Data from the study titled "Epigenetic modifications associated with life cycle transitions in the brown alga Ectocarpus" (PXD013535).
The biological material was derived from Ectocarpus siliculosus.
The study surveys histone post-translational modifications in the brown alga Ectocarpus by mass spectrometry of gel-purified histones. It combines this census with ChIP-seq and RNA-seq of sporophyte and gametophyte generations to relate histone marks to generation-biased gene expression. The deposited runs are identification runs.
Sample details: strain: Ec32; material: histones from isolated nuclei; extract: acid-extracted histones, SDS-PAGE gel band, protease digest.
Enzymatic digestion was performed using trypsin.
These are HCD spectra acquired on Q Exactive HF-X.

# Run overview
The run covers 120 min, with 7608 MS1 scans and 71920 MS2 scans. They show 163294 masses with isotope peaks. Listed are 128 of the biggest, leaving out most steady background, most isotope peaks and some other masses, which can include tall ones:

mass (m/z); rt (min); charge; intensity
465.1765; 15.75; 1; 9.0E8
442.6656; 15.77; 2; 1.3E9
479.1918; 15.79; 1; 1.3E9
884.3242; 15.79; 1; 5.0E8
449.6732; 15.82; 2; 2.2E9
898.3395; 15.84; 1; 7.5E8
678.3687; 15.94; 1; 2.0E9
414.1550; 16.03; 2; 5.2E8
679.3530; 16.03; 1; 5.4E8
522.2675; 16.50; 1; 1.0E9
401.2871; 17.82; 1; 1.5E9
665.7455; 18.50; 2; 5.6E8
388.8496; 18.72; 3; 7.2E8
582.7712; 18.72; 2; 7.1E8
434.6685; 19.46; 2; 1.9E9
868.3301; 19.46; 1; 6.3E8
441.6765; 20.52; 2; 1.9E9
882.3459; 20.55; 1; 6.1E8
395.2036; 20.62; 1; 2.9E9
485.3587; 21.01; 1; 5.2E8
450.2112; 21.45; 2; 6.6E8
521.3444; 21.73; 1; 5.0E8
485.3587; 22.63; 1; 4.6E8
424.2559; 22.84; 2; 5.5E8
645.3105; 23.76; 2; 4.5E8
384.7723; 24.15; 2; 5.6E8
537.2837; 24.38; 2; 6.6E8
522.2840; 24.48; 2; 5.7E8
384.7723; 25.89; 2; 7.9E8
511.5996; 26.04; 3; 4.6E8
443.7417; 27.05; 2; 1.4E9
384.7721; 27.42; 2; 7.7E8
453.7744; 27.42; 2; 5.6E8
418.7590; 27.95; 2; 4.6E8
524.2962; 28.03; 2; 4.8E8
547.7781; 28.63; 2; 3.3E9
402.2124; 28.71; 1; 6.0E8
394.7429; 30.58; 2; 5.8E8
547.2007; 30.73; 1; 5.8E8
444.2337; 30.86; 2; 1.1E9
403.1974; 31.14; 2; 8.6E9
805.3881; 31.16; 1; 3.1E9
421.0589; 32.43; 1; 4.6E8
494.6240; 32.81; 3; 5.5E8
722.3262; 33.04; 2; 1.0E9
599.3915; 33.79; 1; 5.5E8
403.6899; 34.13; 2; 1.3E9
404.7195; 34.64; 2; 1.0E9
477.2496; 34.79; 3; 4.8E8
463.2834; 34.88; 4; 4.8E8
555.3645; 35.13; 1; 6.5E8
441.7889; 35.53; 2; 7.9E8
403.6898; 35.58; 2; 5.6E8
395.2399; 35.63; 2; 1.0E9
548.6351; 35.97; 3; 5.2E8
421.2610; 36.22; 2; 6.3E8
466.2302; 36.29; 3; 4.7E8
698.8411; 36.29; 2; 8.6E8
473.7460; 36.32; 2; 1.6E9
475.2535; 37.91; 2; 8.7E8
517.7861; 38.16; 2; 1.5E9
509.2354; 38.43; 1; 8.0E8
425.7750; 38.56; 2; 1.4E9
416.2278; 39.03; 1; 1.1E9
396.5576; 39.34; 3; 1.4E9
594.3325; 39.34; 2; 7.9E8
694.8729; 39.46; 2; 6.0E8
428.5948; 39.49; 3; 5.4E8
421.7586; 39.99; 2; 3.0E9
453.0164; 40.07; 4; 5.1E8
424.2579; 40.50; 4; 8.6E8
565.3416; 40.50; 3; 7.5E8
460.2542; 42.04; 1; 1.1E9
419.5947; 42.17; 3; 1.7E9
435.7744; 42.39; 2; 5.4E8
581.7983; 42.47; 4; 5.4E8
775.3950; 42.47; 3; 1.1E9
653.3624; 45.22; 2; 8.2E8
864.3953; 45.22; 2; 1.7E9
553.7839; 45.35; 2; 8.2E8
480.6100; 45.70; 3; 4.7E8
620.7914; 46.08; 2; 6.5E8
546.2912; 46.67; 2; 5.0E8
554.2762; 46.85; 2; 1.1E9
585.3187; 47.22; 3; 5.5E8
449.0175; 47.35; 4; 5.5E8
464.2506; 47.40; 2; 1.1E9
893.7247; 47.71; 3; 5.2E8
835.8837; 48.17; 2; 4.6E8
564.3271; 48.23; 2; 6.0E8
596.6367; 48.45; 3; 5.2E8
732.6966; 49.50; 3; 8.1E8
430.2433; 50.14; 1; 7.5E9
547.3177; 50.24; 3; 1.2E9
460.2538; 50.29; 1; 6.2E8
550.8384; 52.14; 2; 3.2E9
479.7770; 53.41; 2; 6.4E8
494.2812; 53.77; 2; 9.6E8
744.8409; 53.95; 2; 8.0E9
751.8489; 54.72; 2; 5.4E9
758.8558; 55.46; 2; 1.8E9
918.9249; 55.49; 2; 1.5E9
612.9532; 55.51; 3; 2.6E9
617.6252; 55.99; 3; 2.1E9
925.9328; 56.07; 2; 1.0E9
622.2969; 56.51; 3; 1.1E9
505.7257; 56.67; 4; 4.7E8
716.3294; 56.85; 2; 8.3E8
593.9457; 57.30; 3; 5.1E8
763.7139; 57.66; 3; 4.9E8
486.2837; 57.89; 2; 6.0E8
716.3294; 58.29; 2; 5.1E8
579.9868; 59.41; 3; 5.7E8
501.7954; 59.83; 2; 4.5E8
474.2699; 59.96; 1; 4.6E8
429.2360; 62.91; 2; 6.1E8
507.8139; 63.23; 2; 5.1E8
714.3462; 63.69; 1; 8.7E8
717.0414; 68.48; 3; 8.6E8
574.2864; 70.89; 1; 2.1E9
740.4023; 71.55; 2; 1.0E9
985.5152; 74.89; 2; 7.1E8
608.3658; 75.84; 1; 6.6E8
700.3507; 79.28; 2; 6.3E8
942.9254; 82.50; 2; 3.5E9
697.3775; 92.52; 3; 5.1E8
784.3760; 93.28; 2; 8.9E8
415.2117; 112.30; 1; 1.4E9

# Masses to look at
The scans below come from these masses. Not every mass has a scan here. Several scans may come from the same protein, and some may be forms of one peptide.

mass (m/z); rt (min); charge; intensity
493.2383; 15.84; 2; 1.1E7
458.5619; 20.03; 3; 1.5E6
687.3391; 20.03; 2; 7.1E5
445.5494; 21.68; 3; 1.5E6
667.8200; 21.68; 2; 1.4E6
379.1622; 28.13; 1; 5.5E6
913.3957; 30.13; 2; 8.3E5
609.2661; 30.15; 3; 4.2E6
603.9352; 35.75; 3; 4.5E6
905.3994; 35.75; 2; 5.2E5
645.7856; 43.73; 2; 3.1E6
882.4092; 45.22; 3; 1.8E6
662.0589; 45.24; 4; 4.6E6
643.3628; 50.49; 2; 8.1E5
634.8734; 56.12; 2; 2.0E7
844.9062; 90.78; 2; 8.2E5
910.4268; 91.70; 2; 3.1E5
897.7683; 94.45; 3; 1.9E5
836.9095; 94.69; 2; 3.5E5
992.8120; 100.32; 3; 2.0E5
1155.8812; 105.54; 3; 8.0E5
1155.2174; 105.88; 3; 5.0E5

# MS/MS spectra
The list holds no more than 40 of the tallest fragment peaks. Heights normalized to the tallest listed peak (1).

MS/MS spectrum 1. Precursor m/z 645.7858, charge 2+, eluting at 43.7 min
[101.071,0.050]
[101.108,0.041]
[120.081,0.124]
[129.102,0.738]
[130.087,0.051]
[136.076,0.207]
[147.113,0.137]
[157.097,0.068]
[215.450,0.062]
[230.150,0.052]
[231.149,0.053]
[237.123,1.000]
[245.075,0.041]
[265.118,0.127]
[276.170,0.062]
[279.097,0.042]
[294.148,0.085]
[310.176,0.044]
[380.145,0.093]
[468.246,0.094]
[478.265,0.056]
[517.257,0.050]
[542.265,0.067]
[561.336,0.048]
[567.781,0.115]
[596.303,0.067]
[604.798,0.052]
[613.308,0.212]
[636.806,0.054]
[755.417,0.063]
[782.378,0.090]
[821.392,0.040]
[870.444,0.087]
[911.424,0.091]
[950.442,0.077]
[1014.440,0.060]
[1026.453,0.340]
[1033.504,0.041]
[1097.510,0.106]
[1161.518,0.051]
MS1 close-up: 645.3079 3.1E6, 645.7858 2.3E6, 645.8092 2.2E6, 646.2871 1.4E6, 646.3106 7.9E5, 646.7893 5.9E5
What it could be:
#1 TYDEWQGTYK (confidence 0.99)
Peak annotations: {"a(2)+": 237.12, "y(1)-H2O+": 129.10, "y(8)+": 1026.45, "imm Y": 136.08, "y(1)+": 147.11, "b(2)+": 265.12, "y(4)+": 468.25, "b(3)+": 380.15, "y(7)+": 911.42, "y(6)+": 782.38, "y(5)+": 596.30, "y(1)-NH3+": 130.09, "imm Q": 101.07, "y(2)+": 310.18, "int. YD": 279.10, "imm K": 101.11, "int. DE": 245.08}

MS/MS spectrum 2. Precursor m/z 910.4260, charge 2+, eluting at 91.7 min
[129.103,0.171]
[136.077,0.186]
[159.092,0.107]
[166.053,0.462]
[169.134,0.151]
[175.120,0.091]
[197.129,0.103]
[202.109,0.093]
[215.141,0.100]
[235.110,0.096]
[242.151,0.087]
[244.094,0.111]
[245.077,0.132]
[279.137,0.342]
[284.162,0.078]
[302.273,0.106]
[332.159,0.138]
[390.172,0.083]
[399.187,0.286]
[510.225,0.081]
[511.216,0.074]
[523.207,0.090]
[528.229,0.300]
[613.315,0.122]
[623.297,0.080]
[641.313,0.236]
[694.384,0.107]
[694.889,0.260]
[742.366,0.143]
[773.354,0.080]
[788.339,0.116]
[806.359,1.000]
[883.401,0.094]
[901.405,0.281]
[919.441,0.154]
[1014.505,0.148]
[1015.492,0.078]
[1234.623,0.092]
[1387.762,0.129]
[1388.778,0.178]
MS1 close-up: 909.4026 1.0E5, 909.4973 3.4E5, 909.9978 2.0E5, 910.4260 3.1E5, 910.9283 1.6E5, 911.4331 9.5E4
What it could be:
#1 MLQDGIDGAIPSVDELM(+15.99) (confidence 0.90)
Peak annotations: {"y(7)+": 806.36, "y(1)+": 166.05, "y(2)+": 279.14, "int. PSVDE": 528.23, "int. PSVD": 399.19, "b(9)+": 901.41, "int. PSVDEL": 641.31, "y(8)+": 919.44, "b(10)+": 1014.51, "y(7)-CH4SO+": 742.37, "int. DE": 245.08, "y(7)-H2O+": 788.34, "int. QD": 244.09, "y(2)-CH4SO+": 215.14, "b(9)-H2O+": 883.40, "y(4)+": 523.21, "int. LQ": 242.15, "y(3)-H2O+": 390.17, "b(7)+": 773.35, "int. PSV": 284.16}

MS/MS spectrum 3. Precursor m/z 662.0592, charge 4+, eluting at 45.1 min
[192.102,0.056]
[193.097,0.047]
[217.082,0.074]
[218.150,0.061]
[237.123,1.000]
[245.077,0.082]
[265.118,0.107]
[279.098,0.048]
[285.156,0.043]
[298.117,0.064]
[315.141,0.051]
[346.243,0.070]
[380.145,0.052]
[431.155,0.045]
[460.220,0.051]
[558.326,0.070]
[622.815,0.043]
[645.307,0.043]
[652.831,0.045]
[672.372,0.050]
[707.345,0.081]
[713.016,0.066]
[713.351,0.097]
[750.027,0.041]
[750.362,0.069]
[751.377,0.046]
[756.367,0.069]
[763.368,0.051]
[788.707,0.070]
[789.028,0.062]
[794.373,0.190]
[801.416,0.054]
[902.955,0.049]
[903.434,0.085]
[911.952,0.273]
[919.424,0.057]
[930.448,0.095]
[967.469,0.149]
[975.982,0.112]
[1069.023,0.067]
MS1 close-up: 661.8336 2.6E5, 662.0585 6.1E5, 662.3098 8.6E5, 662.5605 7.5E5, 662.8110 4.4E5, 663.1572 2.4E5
What it could be:
#1 TYDEWQGTYKEWKEENPDKAK (confidence 0.99)
Peak annotations: {"a(2)+": 237.12, "y(15)++": 911.95, "y(19)+++": 794.37, "y(16)-NH3++": 967.47, "y(16)++": 975.98, "b(2)+": 265.12, "y(17)+++ M+1": 713.35, "y(8)+": 930.45, "y(15)-NH3++": 903.43, "int. DE": 245.08, "int. DE-CO": 217.08, "y(5)+": 558.33, "y(3)+": 346.24, "y(17)++": 1069.02, "y(17)+++": 713.02, "y(2)+": 218.15, "y(7)+": 801.42, "b(3)+": 380.15, "y(6)+": 672.37, "y(15)-H2O++": 902.96, "int. YD": 279.10, "y(12)++": 751.38, "int. DEW": 431.16, "y(10)++": 622.82}

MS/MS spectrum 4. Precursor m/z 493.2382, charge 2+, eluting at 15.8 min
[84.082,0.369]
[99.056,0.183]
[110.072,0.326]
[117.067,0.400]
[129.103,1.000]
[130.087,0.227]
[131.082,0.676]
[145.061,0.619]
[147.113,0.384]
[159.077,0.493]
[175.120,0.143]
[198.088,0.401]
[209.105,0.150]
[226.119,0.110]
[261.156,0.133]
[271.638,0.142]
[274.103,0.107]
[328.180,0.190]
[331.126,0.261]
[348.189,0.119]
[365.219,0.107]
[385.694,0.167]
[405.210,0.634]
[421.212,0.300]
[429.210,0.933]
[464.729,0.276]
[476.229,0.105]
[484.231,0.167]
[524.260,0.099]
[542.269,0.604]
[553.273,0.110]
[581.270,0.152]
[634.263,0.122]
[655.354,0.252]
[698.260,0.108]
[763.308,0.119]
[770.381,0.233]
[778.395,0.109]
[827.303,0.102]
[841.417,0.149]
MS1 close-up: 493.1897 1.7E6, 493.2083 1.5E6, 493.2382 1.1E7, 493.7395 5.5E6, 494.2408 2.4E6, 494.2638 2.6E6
What it could be:
#1 GSADLHGSNK (confidence 0.99)
Peak annotations: {"y(1)-H2O+": 129.10, "int. SA-CO": 131.08, "y(4)+": 405.21, "b(2)+": 145.06, "y(5)+": 542.27, "int. SA": 159.08, "b(3)-H2O+": 198.09, "a(2)+": 117.07, "y(1)+": 147.11, "imm K-NH3": 84.08, "imm H": 110.07, "y(8)++": 421.21, "y(9)++": 464.73, "b(4)+": 331.13, "y(6)+": 655.35, "y(7)+": 770.38, "y(1)-NH3+": 130.09, "y(6)++": 328.18, "y(7)++": 385.69, "parent-H2O++": 484.23, "b(6)+": 581.27, "y(8)+": 841.42, "y(5)++": 271.64, "y(2)+": 261.16, "y(3)+": 348.19, "a(6)+": 553.27, "int. SAD": 274.10, "y(5)-H2O+": 524.26}

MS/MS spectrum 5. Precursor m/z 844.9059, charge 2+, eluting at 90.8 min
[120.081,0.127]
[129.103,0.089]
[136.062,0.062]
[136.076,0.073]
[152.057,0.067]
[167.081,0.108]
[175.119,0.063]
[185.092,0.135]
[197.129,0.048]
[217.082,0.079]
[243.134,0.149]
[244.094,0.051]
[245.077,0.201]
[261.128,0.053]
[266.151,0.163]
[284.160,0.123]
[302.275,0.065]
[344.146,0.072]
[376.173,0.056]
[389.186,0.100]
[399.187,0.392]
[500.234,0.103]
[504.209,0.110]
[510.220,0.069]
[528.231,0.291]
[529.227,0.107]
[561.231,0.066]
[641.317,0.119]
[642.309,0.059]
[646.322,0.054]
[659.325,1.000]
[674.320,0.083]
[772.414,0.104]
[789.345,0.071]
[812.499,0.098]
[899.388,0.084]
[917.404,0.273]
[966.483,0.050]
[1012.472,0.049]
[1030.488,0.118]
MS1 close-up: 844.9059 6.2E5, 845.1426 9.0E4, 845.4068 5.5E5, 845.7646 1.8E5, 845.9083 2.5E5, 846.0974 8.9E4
What it could be:
#1 M(+15.99)LQDGIDGAIPSVDEL (confidence 0.99)
Peak annotations: {"y(6)+": 659.33, "int. PSVD": 399.19, "int. PSVDE": 528.23, "b(9)+": 917.40, "int. DE": 245.08, "int. PSV-H2O": 266.15, "y(2)-H2O+": 243.13, "int. PS": 185.09, "int. PSV": 284.16, "y(6)-H2O+": 641.32, "b(10)+": 1030.49, "b(4)+": 504.21, "int. PS-H2O": 167.08, "y(7)+": 772.41, "b(3)+": 389.19, "b(9)-H2O+": 899.39, "b(6)+": 674.32, "int. DE-CO": 217.08, "int. VDE": 344.15, "b(7)+": 789.35, "b(5)+": 561.23, "y(3)+": 376.17, "a(6)+": 646.32, "b(2)+": 261.13, "int. QD": 244.09, "b(10)-H2O+": 1012.47, "b(2)-CH4SO+": 197.13}

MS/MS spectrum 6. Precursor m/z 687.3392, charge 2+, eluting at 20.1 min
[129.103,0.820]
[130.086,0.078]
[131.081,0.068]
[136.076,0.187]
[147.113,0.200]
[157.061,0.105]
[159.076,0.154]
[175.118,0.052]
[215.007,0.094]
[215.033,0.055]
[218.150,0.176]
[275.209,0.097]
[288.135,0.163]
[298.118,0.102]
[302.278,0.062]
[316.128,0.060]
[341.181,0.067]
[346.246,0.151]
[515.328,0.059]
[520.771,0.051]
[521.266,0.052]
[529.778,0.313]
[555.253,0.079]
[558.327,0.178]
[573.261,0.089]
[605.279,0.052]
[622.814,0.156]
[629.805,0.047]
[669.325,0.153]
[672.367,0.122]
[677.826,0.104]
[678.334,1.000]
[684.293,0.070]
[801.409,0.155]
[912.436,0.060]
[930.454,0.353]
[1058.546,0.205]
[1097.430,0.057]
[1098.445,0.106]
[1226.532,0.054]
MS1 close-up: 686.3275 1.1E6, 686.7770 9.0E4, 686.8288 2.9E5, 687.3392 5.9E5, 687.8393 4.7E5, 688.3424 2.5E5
Relative to scan 3, the neutral mass is about 1271.54 Da lighter. Recurring here: that scan's y(2)+, y(3)+, y(5)+, y(6)+, y(7)+, y(8)+ and y(10)++.
What it could be:
#1 EWKEENPDKAK (confidence 0.99)
Peak annotations: {"parent-H2O++": 678.33, "y(1)-H2O+": 129.10, "y(8)+": 930.45, "y(9)++": 529.78, "y(9)+": 1058.55, "y(1)+": 147.11, "y(5)+": 558.33, "y(2)+": 218.15, "a(2)+": 288.14, "y(10)++": 622.81, "y(7)+": 801.41, "y(3)+": 346.25, "y(6)+": 672.37, "b(2)-H2O+": 298.12, "b(4)+": 573.26, "b(4)-H2O+": 555.25, "y(1)-NH3+": 130.09, "b(5)-H2O+": 684.29, "int. PDK": 341.18, "y(8)-H2O+": 912.44, "b(2)+": 316.13, "y(9)-NH3++": 521.27, "b(10)-H2O++": 605.28, "y(9)-H2O++": 520.77}

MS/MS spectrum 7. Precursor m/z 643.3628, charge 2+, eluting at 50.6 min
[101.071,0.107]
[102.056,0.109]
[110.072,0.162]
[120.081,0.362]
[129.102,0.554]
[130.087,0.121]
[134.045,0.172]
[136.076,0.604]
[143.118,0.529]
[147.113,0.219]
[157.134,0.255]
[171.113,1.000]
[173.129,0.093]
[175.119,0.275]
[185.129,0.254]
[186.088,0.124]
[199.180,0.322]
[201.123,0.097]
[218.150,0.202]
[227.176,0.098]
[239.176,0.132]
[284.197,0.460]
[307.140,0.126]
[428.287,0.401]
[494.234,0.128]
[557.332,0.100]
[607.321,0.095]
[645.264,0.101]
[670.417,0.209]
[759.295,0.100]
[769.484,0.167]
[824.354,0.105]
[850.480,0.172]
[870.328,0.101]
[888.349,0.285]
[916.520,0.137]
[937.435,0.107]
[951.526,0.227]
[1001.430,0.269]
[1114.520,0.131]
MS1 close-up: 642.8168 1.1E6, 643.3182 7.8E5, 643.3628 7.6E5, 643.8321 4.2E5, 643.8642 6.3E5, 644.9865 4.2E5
What it could be:
#1 IAGQM(+15.99)VLQ(+0.98)PIAK (confidence 0.99)
Peak annotations: {"y(1)-H2O+": 129.10, "y(4)+": 428.29, "a(2)+": 157.13, "b(2)+": 185.13, "y(1)+": 147.11, "y(6)+": 670.42, "y(2)+": 218.15, "y(7)+": 769.48, "y(8)+": 916.52, "y(1)-NH3+": 130.09, "imm Q": 101.07, "y(5)+": 557.33, "y(2)-NH3+": 201.12}

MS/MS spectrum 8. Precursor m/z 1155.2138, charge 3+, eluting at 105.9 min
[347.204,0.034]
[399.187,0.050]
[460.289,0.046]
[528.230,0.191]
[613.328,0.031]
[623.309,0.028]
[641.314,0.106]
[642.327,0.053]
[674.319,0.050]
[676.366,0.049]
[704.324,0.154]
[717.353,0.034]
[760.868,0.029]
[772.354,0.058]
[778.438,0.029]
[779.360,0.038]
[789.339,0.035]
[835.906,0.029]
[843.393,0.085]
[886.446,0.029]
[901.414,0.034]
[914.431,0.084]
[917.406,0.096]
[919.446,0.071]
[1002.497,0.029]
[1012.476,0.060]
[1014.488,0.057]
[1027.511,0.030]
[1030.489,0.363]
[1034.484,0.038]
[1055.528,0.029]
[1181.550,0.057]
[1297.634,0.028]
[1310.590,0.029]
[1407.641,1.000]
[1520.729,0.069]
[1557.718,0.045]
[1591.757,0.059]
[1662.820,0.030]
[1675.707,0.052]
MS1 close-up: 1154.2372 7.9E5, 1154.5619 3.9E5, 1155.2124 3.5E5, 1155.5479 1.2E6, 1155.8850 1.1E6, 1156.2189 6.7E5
Compared with scan 5, this peptide measures about 1774.82 Da heavier. Shared peaks include that scan's b(6)+, b(7)+, b(9)+ and b(10)+.
What it could be:
#1 M(+15.99)LQDGIDGAIPSVDELMAAIPEFDQDTDIATR (confidence 0.99)
Peak annotations: {"y(12)+": 1407.64, "b(10)+": 1030.49, "int. PSVDE": 528.23, "y(12)++": 704.32, "int. PSVDEL": 641.31, "b(9)+": 917.41, "y(8)+": 919.45, "y(13)+": 1520.73, "b(10)-H2O+": 1012.48, "y(14)+": 1591.76, "y(10)+": 1181.55, "int. PSVD": 399.19, "b(6)+": 674.32, "y(6)+": 676.37, "y(4)+": 460.29, "b(15)+": 1557.72, "y(9)+": 1034.48, "b(7)+": 789.34, "y(3)+": 347.20, "y(11)+": 1310.59, "y(13)++": 760.87, "a(10)+": 1002.50}

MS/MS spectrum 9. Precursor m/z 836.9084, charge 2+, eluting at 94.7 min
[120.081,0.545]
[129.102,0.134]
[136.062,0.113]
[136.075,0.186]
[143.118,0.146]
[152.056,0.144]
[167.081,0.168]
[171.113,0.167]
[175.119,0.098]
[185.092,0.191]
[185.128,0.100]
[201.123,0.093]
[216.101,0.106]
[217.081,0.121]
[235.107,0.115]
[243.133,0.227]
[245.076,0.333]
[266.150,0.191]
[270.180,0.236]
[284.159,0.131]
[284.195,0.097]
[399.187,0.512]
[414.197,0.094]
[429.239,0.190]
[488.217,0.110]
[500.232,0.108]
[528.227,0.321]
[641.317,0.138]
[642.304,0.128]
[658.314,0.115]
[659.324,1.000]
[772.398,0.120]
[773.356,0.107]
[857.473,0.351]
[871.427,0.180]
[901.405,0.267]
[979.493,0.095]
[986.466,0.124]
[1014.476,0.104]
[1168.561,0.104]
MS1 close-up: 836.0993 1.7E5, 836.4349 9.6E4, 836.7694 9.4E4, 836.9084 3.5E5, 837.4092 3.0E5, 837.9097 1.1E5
Compared with scan 5, the neutral mass is about 15.99 Da lighter. The peaks in common include that scan's y(6)+ and y(7)+. Moved by the same mass: that scan's b(4)+ to 488.22, b(6)+ to 658.31, b(7)+ to 773.36, b(9)+ to 901.41, b(10)+ to 1014.48.
What it could be:
#1 MLQDGIDGAIPSVDEL (confidence 0.90)
Peak annotations: {"y(6)+": 659.32, "int. PSVD": 399.19, "int. PSVDE": 528.23, "b(9)+": 901.41, "y(2)-H2O+": 243.13, "int. PSV-H2O": 266.15, "y(6)-H2O+": 641.32, "int. PSV": 284.16, "y(7)+": 772.40, "b(6)+": 658.31, "b(4)+": 488.22, "b(7)+": 773.36, "b(10)+": 1014.48, "int. LQDG": 414.20}

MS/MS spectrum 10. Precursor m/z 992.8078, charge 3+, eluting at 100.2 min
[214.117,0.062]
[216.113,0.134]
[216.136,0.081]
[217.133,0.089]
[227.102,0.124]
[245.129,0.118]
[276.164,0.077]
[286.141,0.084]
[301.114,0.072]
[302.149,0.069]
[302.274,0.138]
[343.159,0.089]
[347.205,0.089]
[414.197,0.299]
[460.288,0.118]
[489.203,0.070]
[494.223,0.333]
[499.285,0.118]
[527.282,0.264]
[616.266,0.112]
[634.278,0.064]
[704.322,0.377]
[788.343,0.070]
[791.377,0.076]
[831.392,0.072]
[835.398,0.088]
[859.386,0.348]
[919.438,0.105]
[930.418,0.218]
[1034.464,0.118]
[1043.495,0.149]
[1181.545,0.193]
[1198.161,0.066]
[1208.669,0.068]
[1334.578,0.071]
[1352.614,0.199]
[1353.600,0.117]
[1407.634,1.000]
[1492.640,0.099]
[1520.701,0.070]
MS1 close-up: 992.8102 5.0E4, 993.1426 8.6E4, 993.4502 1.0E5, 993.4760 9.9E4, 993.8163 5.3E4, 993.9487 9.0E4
Against scan 8, the neutral mass is about 487.22 Da lighter. The peaks in common include scan 8's y(3)+, y(4)+, y(8)+, y(9)+, y(10)+, y(12)+, y(12)++ and y(13)+.
What it could be:
#1 GIDGAIPSVDELM(+15.99)AAIPEFDQDTDIATR (confidence 0.90)
Peak annotations: {"y(12)+": 1407.63, "y(12)++": 704.32, "b(5)+": 414.20, "b(6)+": 527.28, "y(10)+": 1181.55, "int. PE": 227.10, "y(4)+": 460.29, "a(6)+": 499.29, "y(9)+": 1034.46, "y(8)+": 919.44, "y(3)+": 347.21, "b(4)+": 343.16, "b(3)+": 286.14, "y(2)+": 276.16, "y(7)+": 791.38, "y(13)+": 1520.70}

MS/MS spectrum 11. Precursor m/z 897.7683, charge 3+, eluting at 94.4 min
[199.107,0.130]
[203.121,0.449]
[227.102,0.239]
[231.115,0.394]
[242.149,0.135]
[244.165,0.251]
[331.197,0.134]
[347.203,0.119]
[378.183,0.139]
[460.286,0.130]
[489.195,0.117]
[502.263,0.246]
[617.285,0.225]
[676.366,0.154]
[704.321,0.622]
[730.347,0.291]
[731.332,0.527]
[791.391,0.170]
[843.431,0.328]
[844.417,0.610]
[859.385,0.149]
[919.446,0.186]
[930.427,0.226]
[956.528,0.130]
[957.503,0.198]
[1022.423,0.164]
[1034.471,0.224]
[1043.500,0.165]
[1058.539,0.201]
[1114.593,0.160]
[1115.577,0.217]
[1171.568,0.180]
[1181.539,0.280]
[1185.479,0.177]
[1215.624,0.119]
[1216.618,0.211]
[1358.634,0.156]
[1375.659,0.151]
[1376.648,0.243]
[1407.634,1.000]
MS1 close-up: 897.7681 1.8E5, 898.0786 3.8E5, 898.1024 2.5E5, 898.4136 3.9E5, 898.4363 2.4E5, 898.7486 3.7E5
Compared with scan 10, this peptide measures about 285.12 Da lighter. The peaks in common include scan 10's y(3)+, y(4)+, y(7)+, y(8)+, y(9)+, y(10)+, y(12)+ and y(12)++.
What it could be:
#1 GAIPSVDELM(+15.99)AAIPEFDQDTDIATR (confidence 0.90)
Peak annotations: {"y(12)+": 1407.63, "y(12)++": 704.32, "y(10)+": 1181.54, "y(9)+": 1034.47, "y(8)+": 919.45, "b(12)+": 1171.57, "y(7)+": 791.39, "y(6)+": 676.37, "b(3)+": 242.15, "y(4)+": 460.29, "y(3)+": 347.20, "int. PEFD": 489.20}

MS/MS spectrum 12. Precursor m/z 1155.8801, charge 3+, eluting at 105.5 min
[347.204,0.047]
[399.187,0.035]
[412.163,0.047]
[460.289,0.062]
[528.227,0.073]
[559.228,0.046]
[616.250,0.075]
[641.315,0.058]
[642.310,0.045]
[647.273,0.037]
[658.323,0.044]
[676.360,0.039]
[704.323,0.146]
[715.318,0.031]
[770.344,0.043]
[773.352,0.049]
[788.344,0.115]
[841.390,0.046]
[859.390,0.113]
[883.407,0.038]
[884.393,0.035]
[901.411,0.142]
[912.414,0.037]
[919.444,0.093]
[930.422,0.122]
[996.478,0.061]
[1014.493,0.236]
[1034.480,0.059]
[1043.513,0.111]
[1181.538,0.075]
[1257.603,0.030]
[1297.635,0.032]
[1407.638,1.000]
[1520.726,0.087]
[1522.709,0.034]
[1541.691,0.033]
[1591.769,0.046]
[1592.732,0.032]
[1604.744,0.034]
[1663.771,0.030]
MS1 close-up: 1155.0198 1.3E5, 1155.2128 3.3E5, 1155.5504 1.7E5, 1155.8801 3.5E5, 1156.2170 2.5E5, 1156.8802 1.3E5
What it could be:
#1 MLQDGIDGAIPSVDELM(+15.99)AAIPEFDQDTDIATR via the M+2 peak (confidence 0.90)
Peak annotations: {"y(12)+": 1407.64, "b(10)+": 1014.49, "y(12)++": 704.32, "b(9)+": 901.41, "y(8)+": 919.44, "y(13)+": 1520.73, "y(10)+": 1181.54, "int. PSVDE": 528.23, "y(4)+": 460.29, "b(10)-H2O+": 996.48, "y(9)+": 1034.48, "int. PSVDEL": 641.32, "b(7)+": 773.35, "y(3)+": 347.20, "y(14)+": 1591.77, "b(6)+": 658.32, "y(6)+": 676.36, "b(9)-H2O+": 883.41, "y(11)-NH3++": 647.27, "b(9)-NH3+": 884.39, "int. PSVD": 399.19, "b(15)+": 1541.69, "b(13)+": 1297.64}

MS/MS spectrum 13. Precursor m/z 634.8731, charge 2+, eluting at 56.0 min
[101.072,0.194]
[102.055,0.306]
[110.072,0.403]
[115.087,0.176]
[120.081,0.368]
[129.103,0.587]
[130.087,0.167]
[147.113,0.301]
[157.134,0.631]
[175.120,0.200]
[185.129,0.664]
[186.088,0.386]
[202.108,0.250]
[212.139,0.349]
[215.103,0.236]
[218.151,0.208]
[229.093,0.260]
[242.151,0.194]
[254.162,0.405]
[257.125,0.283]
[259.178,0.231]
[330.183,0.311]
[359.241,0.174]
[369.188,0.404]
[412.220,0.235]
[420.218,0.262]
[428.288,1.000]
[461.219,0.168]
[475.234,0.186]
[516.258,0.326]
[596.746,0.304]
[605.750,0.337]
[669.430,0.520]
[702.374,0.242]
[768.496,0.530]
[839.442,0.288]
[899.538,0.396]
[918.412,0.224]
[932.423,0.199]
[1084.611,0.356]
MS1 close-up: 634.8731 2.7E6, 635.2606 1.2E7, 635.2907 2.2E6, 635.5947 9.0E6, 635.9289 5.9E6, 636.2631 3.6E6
Compared with scan 7, this peptide measures about 16.98 Da lighter. Recurring here: scan 7's b(2)+, y(1)+, y(2)+ and y(4)+. Shifted by that mass: scan 7's y(8)+ to 899.54.
What it could be:
#1 IAGQMVLQPIAK (confidence 0.99)
Peak annotations: {"y(4)+": 428.29, "b(2)+": 185.13, "a(2)+": 157.13, "y(1)-H2O+": 129.10, "y(7)+": 768.50, "y(6)+": 669.43, "y(8)+": 899.54, "y(10)+": 1084.61, "y(1)+": 147.11, "int. AGQ": 257.13, "y(2)+": 218.15, "imm Q": 101.07, "b(3)+": 242.15, "y(1)-NH3+": 130.09}

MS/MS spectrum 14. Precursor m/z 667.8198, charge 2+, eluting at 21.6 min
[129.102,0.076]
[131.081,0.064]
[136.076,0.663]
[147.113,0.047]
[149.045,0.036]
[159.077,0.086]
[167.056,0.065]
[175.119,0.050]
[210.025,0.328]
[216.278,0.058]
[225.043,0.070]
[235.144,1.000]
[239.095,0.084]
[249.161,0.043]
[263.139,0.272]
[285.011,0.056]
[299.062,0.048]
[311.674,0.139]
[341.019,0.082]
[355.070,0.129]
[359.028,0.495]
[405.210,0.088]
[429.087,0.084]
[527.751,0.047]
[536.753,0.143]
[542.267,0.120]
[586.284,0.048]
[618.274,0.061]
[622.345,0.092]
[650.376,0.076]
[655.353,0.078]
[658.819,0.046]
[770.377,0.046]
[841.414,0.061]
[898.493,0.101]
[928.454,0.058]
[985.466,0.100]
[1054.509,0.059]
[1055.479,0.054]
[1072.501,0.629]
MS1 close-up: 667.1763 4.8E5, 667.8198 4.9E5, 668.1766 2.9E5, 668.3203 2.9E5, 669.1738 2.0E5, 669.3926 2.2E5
Relative to scan 4, the neutral mass is about 349.16 Da heavier. Recurring here: that scan's y(1)+, y(4)+, y(5)+, y(6)+, y(7)+ and y(8)+.
What it could be:
#1 YVSGSADLHGSNK (confidence 0.99)
Peak annotations: {"a(2)+": 235.14, "imm Y": 136.08, "y(11)+": 1072.50, "b(2)+": 263.14, "y(11)++": 536.75, "y(5)+": 542.27, "y(10)+": 985.47, "y(4)+": 405.21, "int. SA": 159.08, "y(6)+": 655.35, "y(1)-H2O+": 129.10, "int. SA-CO": 131.08, "y(8)+": 841.41, "y(9)+": 928.45, "y(11)-NH3+": 1055.48, "y(12)++": 586.28, "y(1)+": 147.11, "y(11)-H2O++": 527.75, "parent-H2O++": 658.82, "y(7)+": 770.38}

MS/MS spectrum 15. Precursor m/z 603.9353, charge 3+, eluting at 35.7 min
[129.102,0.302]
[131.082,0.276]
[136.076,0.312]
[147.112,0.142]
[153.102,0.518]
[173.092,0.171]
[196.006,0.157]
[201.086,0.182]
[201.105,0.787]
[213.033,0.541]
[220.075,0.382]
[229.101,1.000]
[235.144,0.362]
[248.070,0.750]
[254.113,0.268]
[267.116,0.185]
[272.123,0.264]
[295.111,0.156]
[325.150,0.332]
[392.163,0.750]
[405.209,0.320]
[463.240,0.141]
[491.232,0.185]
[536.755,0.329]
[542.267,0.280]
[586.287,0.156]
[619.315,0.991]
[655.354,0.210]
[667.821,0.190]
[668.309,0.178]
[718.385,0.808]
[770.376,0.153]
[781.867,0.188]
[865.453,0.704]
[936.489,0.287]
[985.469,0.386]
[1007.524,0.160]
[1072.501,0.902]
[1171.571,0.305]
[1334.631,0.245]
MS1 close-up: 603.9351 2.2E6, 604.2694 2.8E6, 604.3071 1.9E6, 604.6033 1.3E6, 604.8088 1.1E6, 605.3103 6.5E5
Relative to scan 14, the neutral mass is about 475.16 Da heavier. The peaks in common include scan 14's y(4)+, y(5)+, y(6)+, y(7)+, y(10)+, y(11)+, y(11)++ and y(12)++.
What it could be:
#1 SC(+57.02)PMYVSGSADLHGSNK (confidence 0.99)
Peak annotations: {"y(11)+": 1072.50, "int. PMY": 392.16, "b(2)+": 248.07, "y(10)+": 985.47, "a(2)+": 220.08, "y(11)++": 536.76, "y(4)+": 405.21, "imm Y": 136.08, "y(12)+": 1171.57, "y(1)-H2O+": 129.10, "y(5)+": 542.27, "y(2)++": 131.08, "y(13)+": 1334.63, "y(6)+": 655.35, "y(13)++": 667.82, "y(15)++": 781.87, "int. PMYV": 491.23, "y(12)++": 586.29, "y(7)+": 770.38, "y(1)+": 147.11}

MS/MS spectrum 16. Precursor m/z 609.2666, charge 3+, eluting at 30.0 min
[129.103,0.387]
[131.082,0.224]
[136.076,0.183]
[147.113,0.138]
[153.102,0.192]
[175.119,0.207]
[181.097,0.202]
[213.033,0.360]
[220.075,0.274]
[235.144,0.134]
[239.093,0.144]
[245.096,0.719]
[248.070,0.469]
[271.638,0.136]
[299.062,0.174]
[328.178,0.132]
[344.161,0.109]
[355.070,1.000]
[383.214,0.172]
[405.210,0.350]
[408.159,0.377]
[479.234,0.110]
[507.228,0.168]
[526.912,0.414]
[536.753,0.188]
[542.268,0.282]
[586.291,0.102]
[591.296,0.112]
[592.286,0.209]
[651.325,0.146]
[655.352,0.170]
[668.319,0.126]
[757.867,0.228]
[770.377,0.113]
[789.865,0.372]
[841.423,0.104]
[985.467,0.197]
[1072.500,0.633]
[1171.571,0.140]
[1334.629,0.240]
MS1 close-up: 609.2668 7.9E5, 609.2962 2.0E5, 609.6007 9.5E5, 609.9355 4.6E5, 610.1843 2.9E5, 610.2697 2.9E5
Relative to scan 15, the neutral mass is about 15.99 Da heavier. The peaks in common include scan 15's y(6)+, y(7)+, y(10)+, y(11)+, y(11)++, y(12)+, y(12)++ and y(13)+. Shifted by that mass, divided by the ion's charge: scan 15's y(15)++ to 789.87.
What it could be:
#1 SC(+57.02)PM(+15.99)YVSGSADLHGSNK (confidence 0.99)
Peak annotations: {"int. PM(+15.99)": 245.10, "y(11)+": 1072.50, "b(2)+": 248.07, "y(15)+++": 526.91, "y(1)-H2O+": 129.10, "int. PM(+15.99)Y": 408.16, "y(15)++": 789.87, "y(4)+": 405.21, "y(5)+": 542.27, "a(2)+": 220.08, "y(13)+": 1334.63, "y(15)-CH4SO++": 757.87, "y(2)++": 131.08, "y(10)+": 985.47, "y(11)++": 536.75, "imm Y": 136.08, "y(6)+": 655.35, "int. PM(+15.99)YV": 507.23, "y(12)+": 1171.57, "y(1)+": 147.11, "y(5)++": 271.64, "y(6)++": 328.18, "y(7)+": 770.38, "y(8)+": 841.42, "y(12)++": 586.29}

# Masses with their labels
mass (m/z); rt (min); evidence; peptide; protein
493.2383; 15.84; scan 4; GSADLHGSNK; transketolase (D7FQF5)
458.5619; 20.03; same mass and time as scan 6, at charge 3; EWKEENPDKAK; transketolase (D7FQF5)
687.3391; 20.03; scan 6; EWKEENPDKAK; transketolase (D7FQF5)
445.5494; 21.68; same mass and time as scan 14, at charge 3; YVSGSADLHGSNK; transketolase (D7FQF5)
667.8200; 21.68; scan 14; YVSGSADLHGSNK; transketolase (D7FQF5)
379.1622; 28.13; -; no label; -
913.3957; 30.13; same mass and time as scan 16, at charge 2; SC(+57.02)PM(+15.99)YVSGSADLHGSNK; transketolase (D7FQF5)
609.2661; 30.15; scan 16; SC(+57.02)PM(+15.99)YVSGSADLHGSNK; transketolase (D7FQF5)
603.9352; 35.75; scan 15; SC(+57.02)PMYVSGSADLHGSNK; transketolase (D7FQF5)
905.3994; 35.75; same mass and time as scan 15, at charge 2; SC(+57.02)PMYVSGSADLHGSNK; transketolase (D7FQF5)
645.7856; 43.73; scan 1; TYDEWQGTYK; transketolase (D7FQF5)
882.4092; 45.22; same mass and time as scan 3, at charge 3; TYDEWQGTYKEWKEENPDKAK; transketolase (D7FQF5)
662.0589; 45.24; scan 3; TYDEWQGTYKEWKEENPDKAK; transketolase (D7FQF5)
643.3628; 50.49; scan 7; IAGQM(+15.99)VLQ(+0.98)PIAK; transketolase (D7FQF5)
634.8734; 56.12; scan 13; IAGQMVLQPIAK; transketolase (D7FQF5)
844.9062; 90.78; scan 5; M(+15.99)LQDGIDGAIPSVDEL; transketolase (D7FQF5)
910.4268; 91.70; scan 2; MLQDGIDGAIPSVDELM(+15.99); transketolase (D7FQF5)
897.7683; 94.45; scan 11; GAIPSVDELM(+15.99)AAIPEFDQDTDIATR; transketolase (D7FQF5)
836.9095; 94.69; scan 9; MLQDGIDGAIPSVDEL; transketolase (D7FQF5)
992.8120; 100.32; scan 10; GIDGAIPSVDELM(+15.99)AAIPEFDQDTDIATR; transketolase (D7FQF5)
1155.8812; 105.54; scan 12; MLQDGIDGAIPSVDELM(+15.99)AAIPEFDQDTDIATR via the M+2 peak; transketolase (D7FQF5)
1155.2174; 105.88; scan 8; M(+15.99)LQDGIDGAIPSVDELMAAIPEFDQDTDIATR; transketolase (D7FQF5)

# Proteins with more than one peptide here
- Scans 1, 2, 3, 4, 5, 6, 7, 8, 9, 10, 11, 12, 13, 14, 15 and 16: 12 peptides of transketolase (Esi_0002_0327, D7FQF5). These scans cover residues 369-450 of its 729 residues.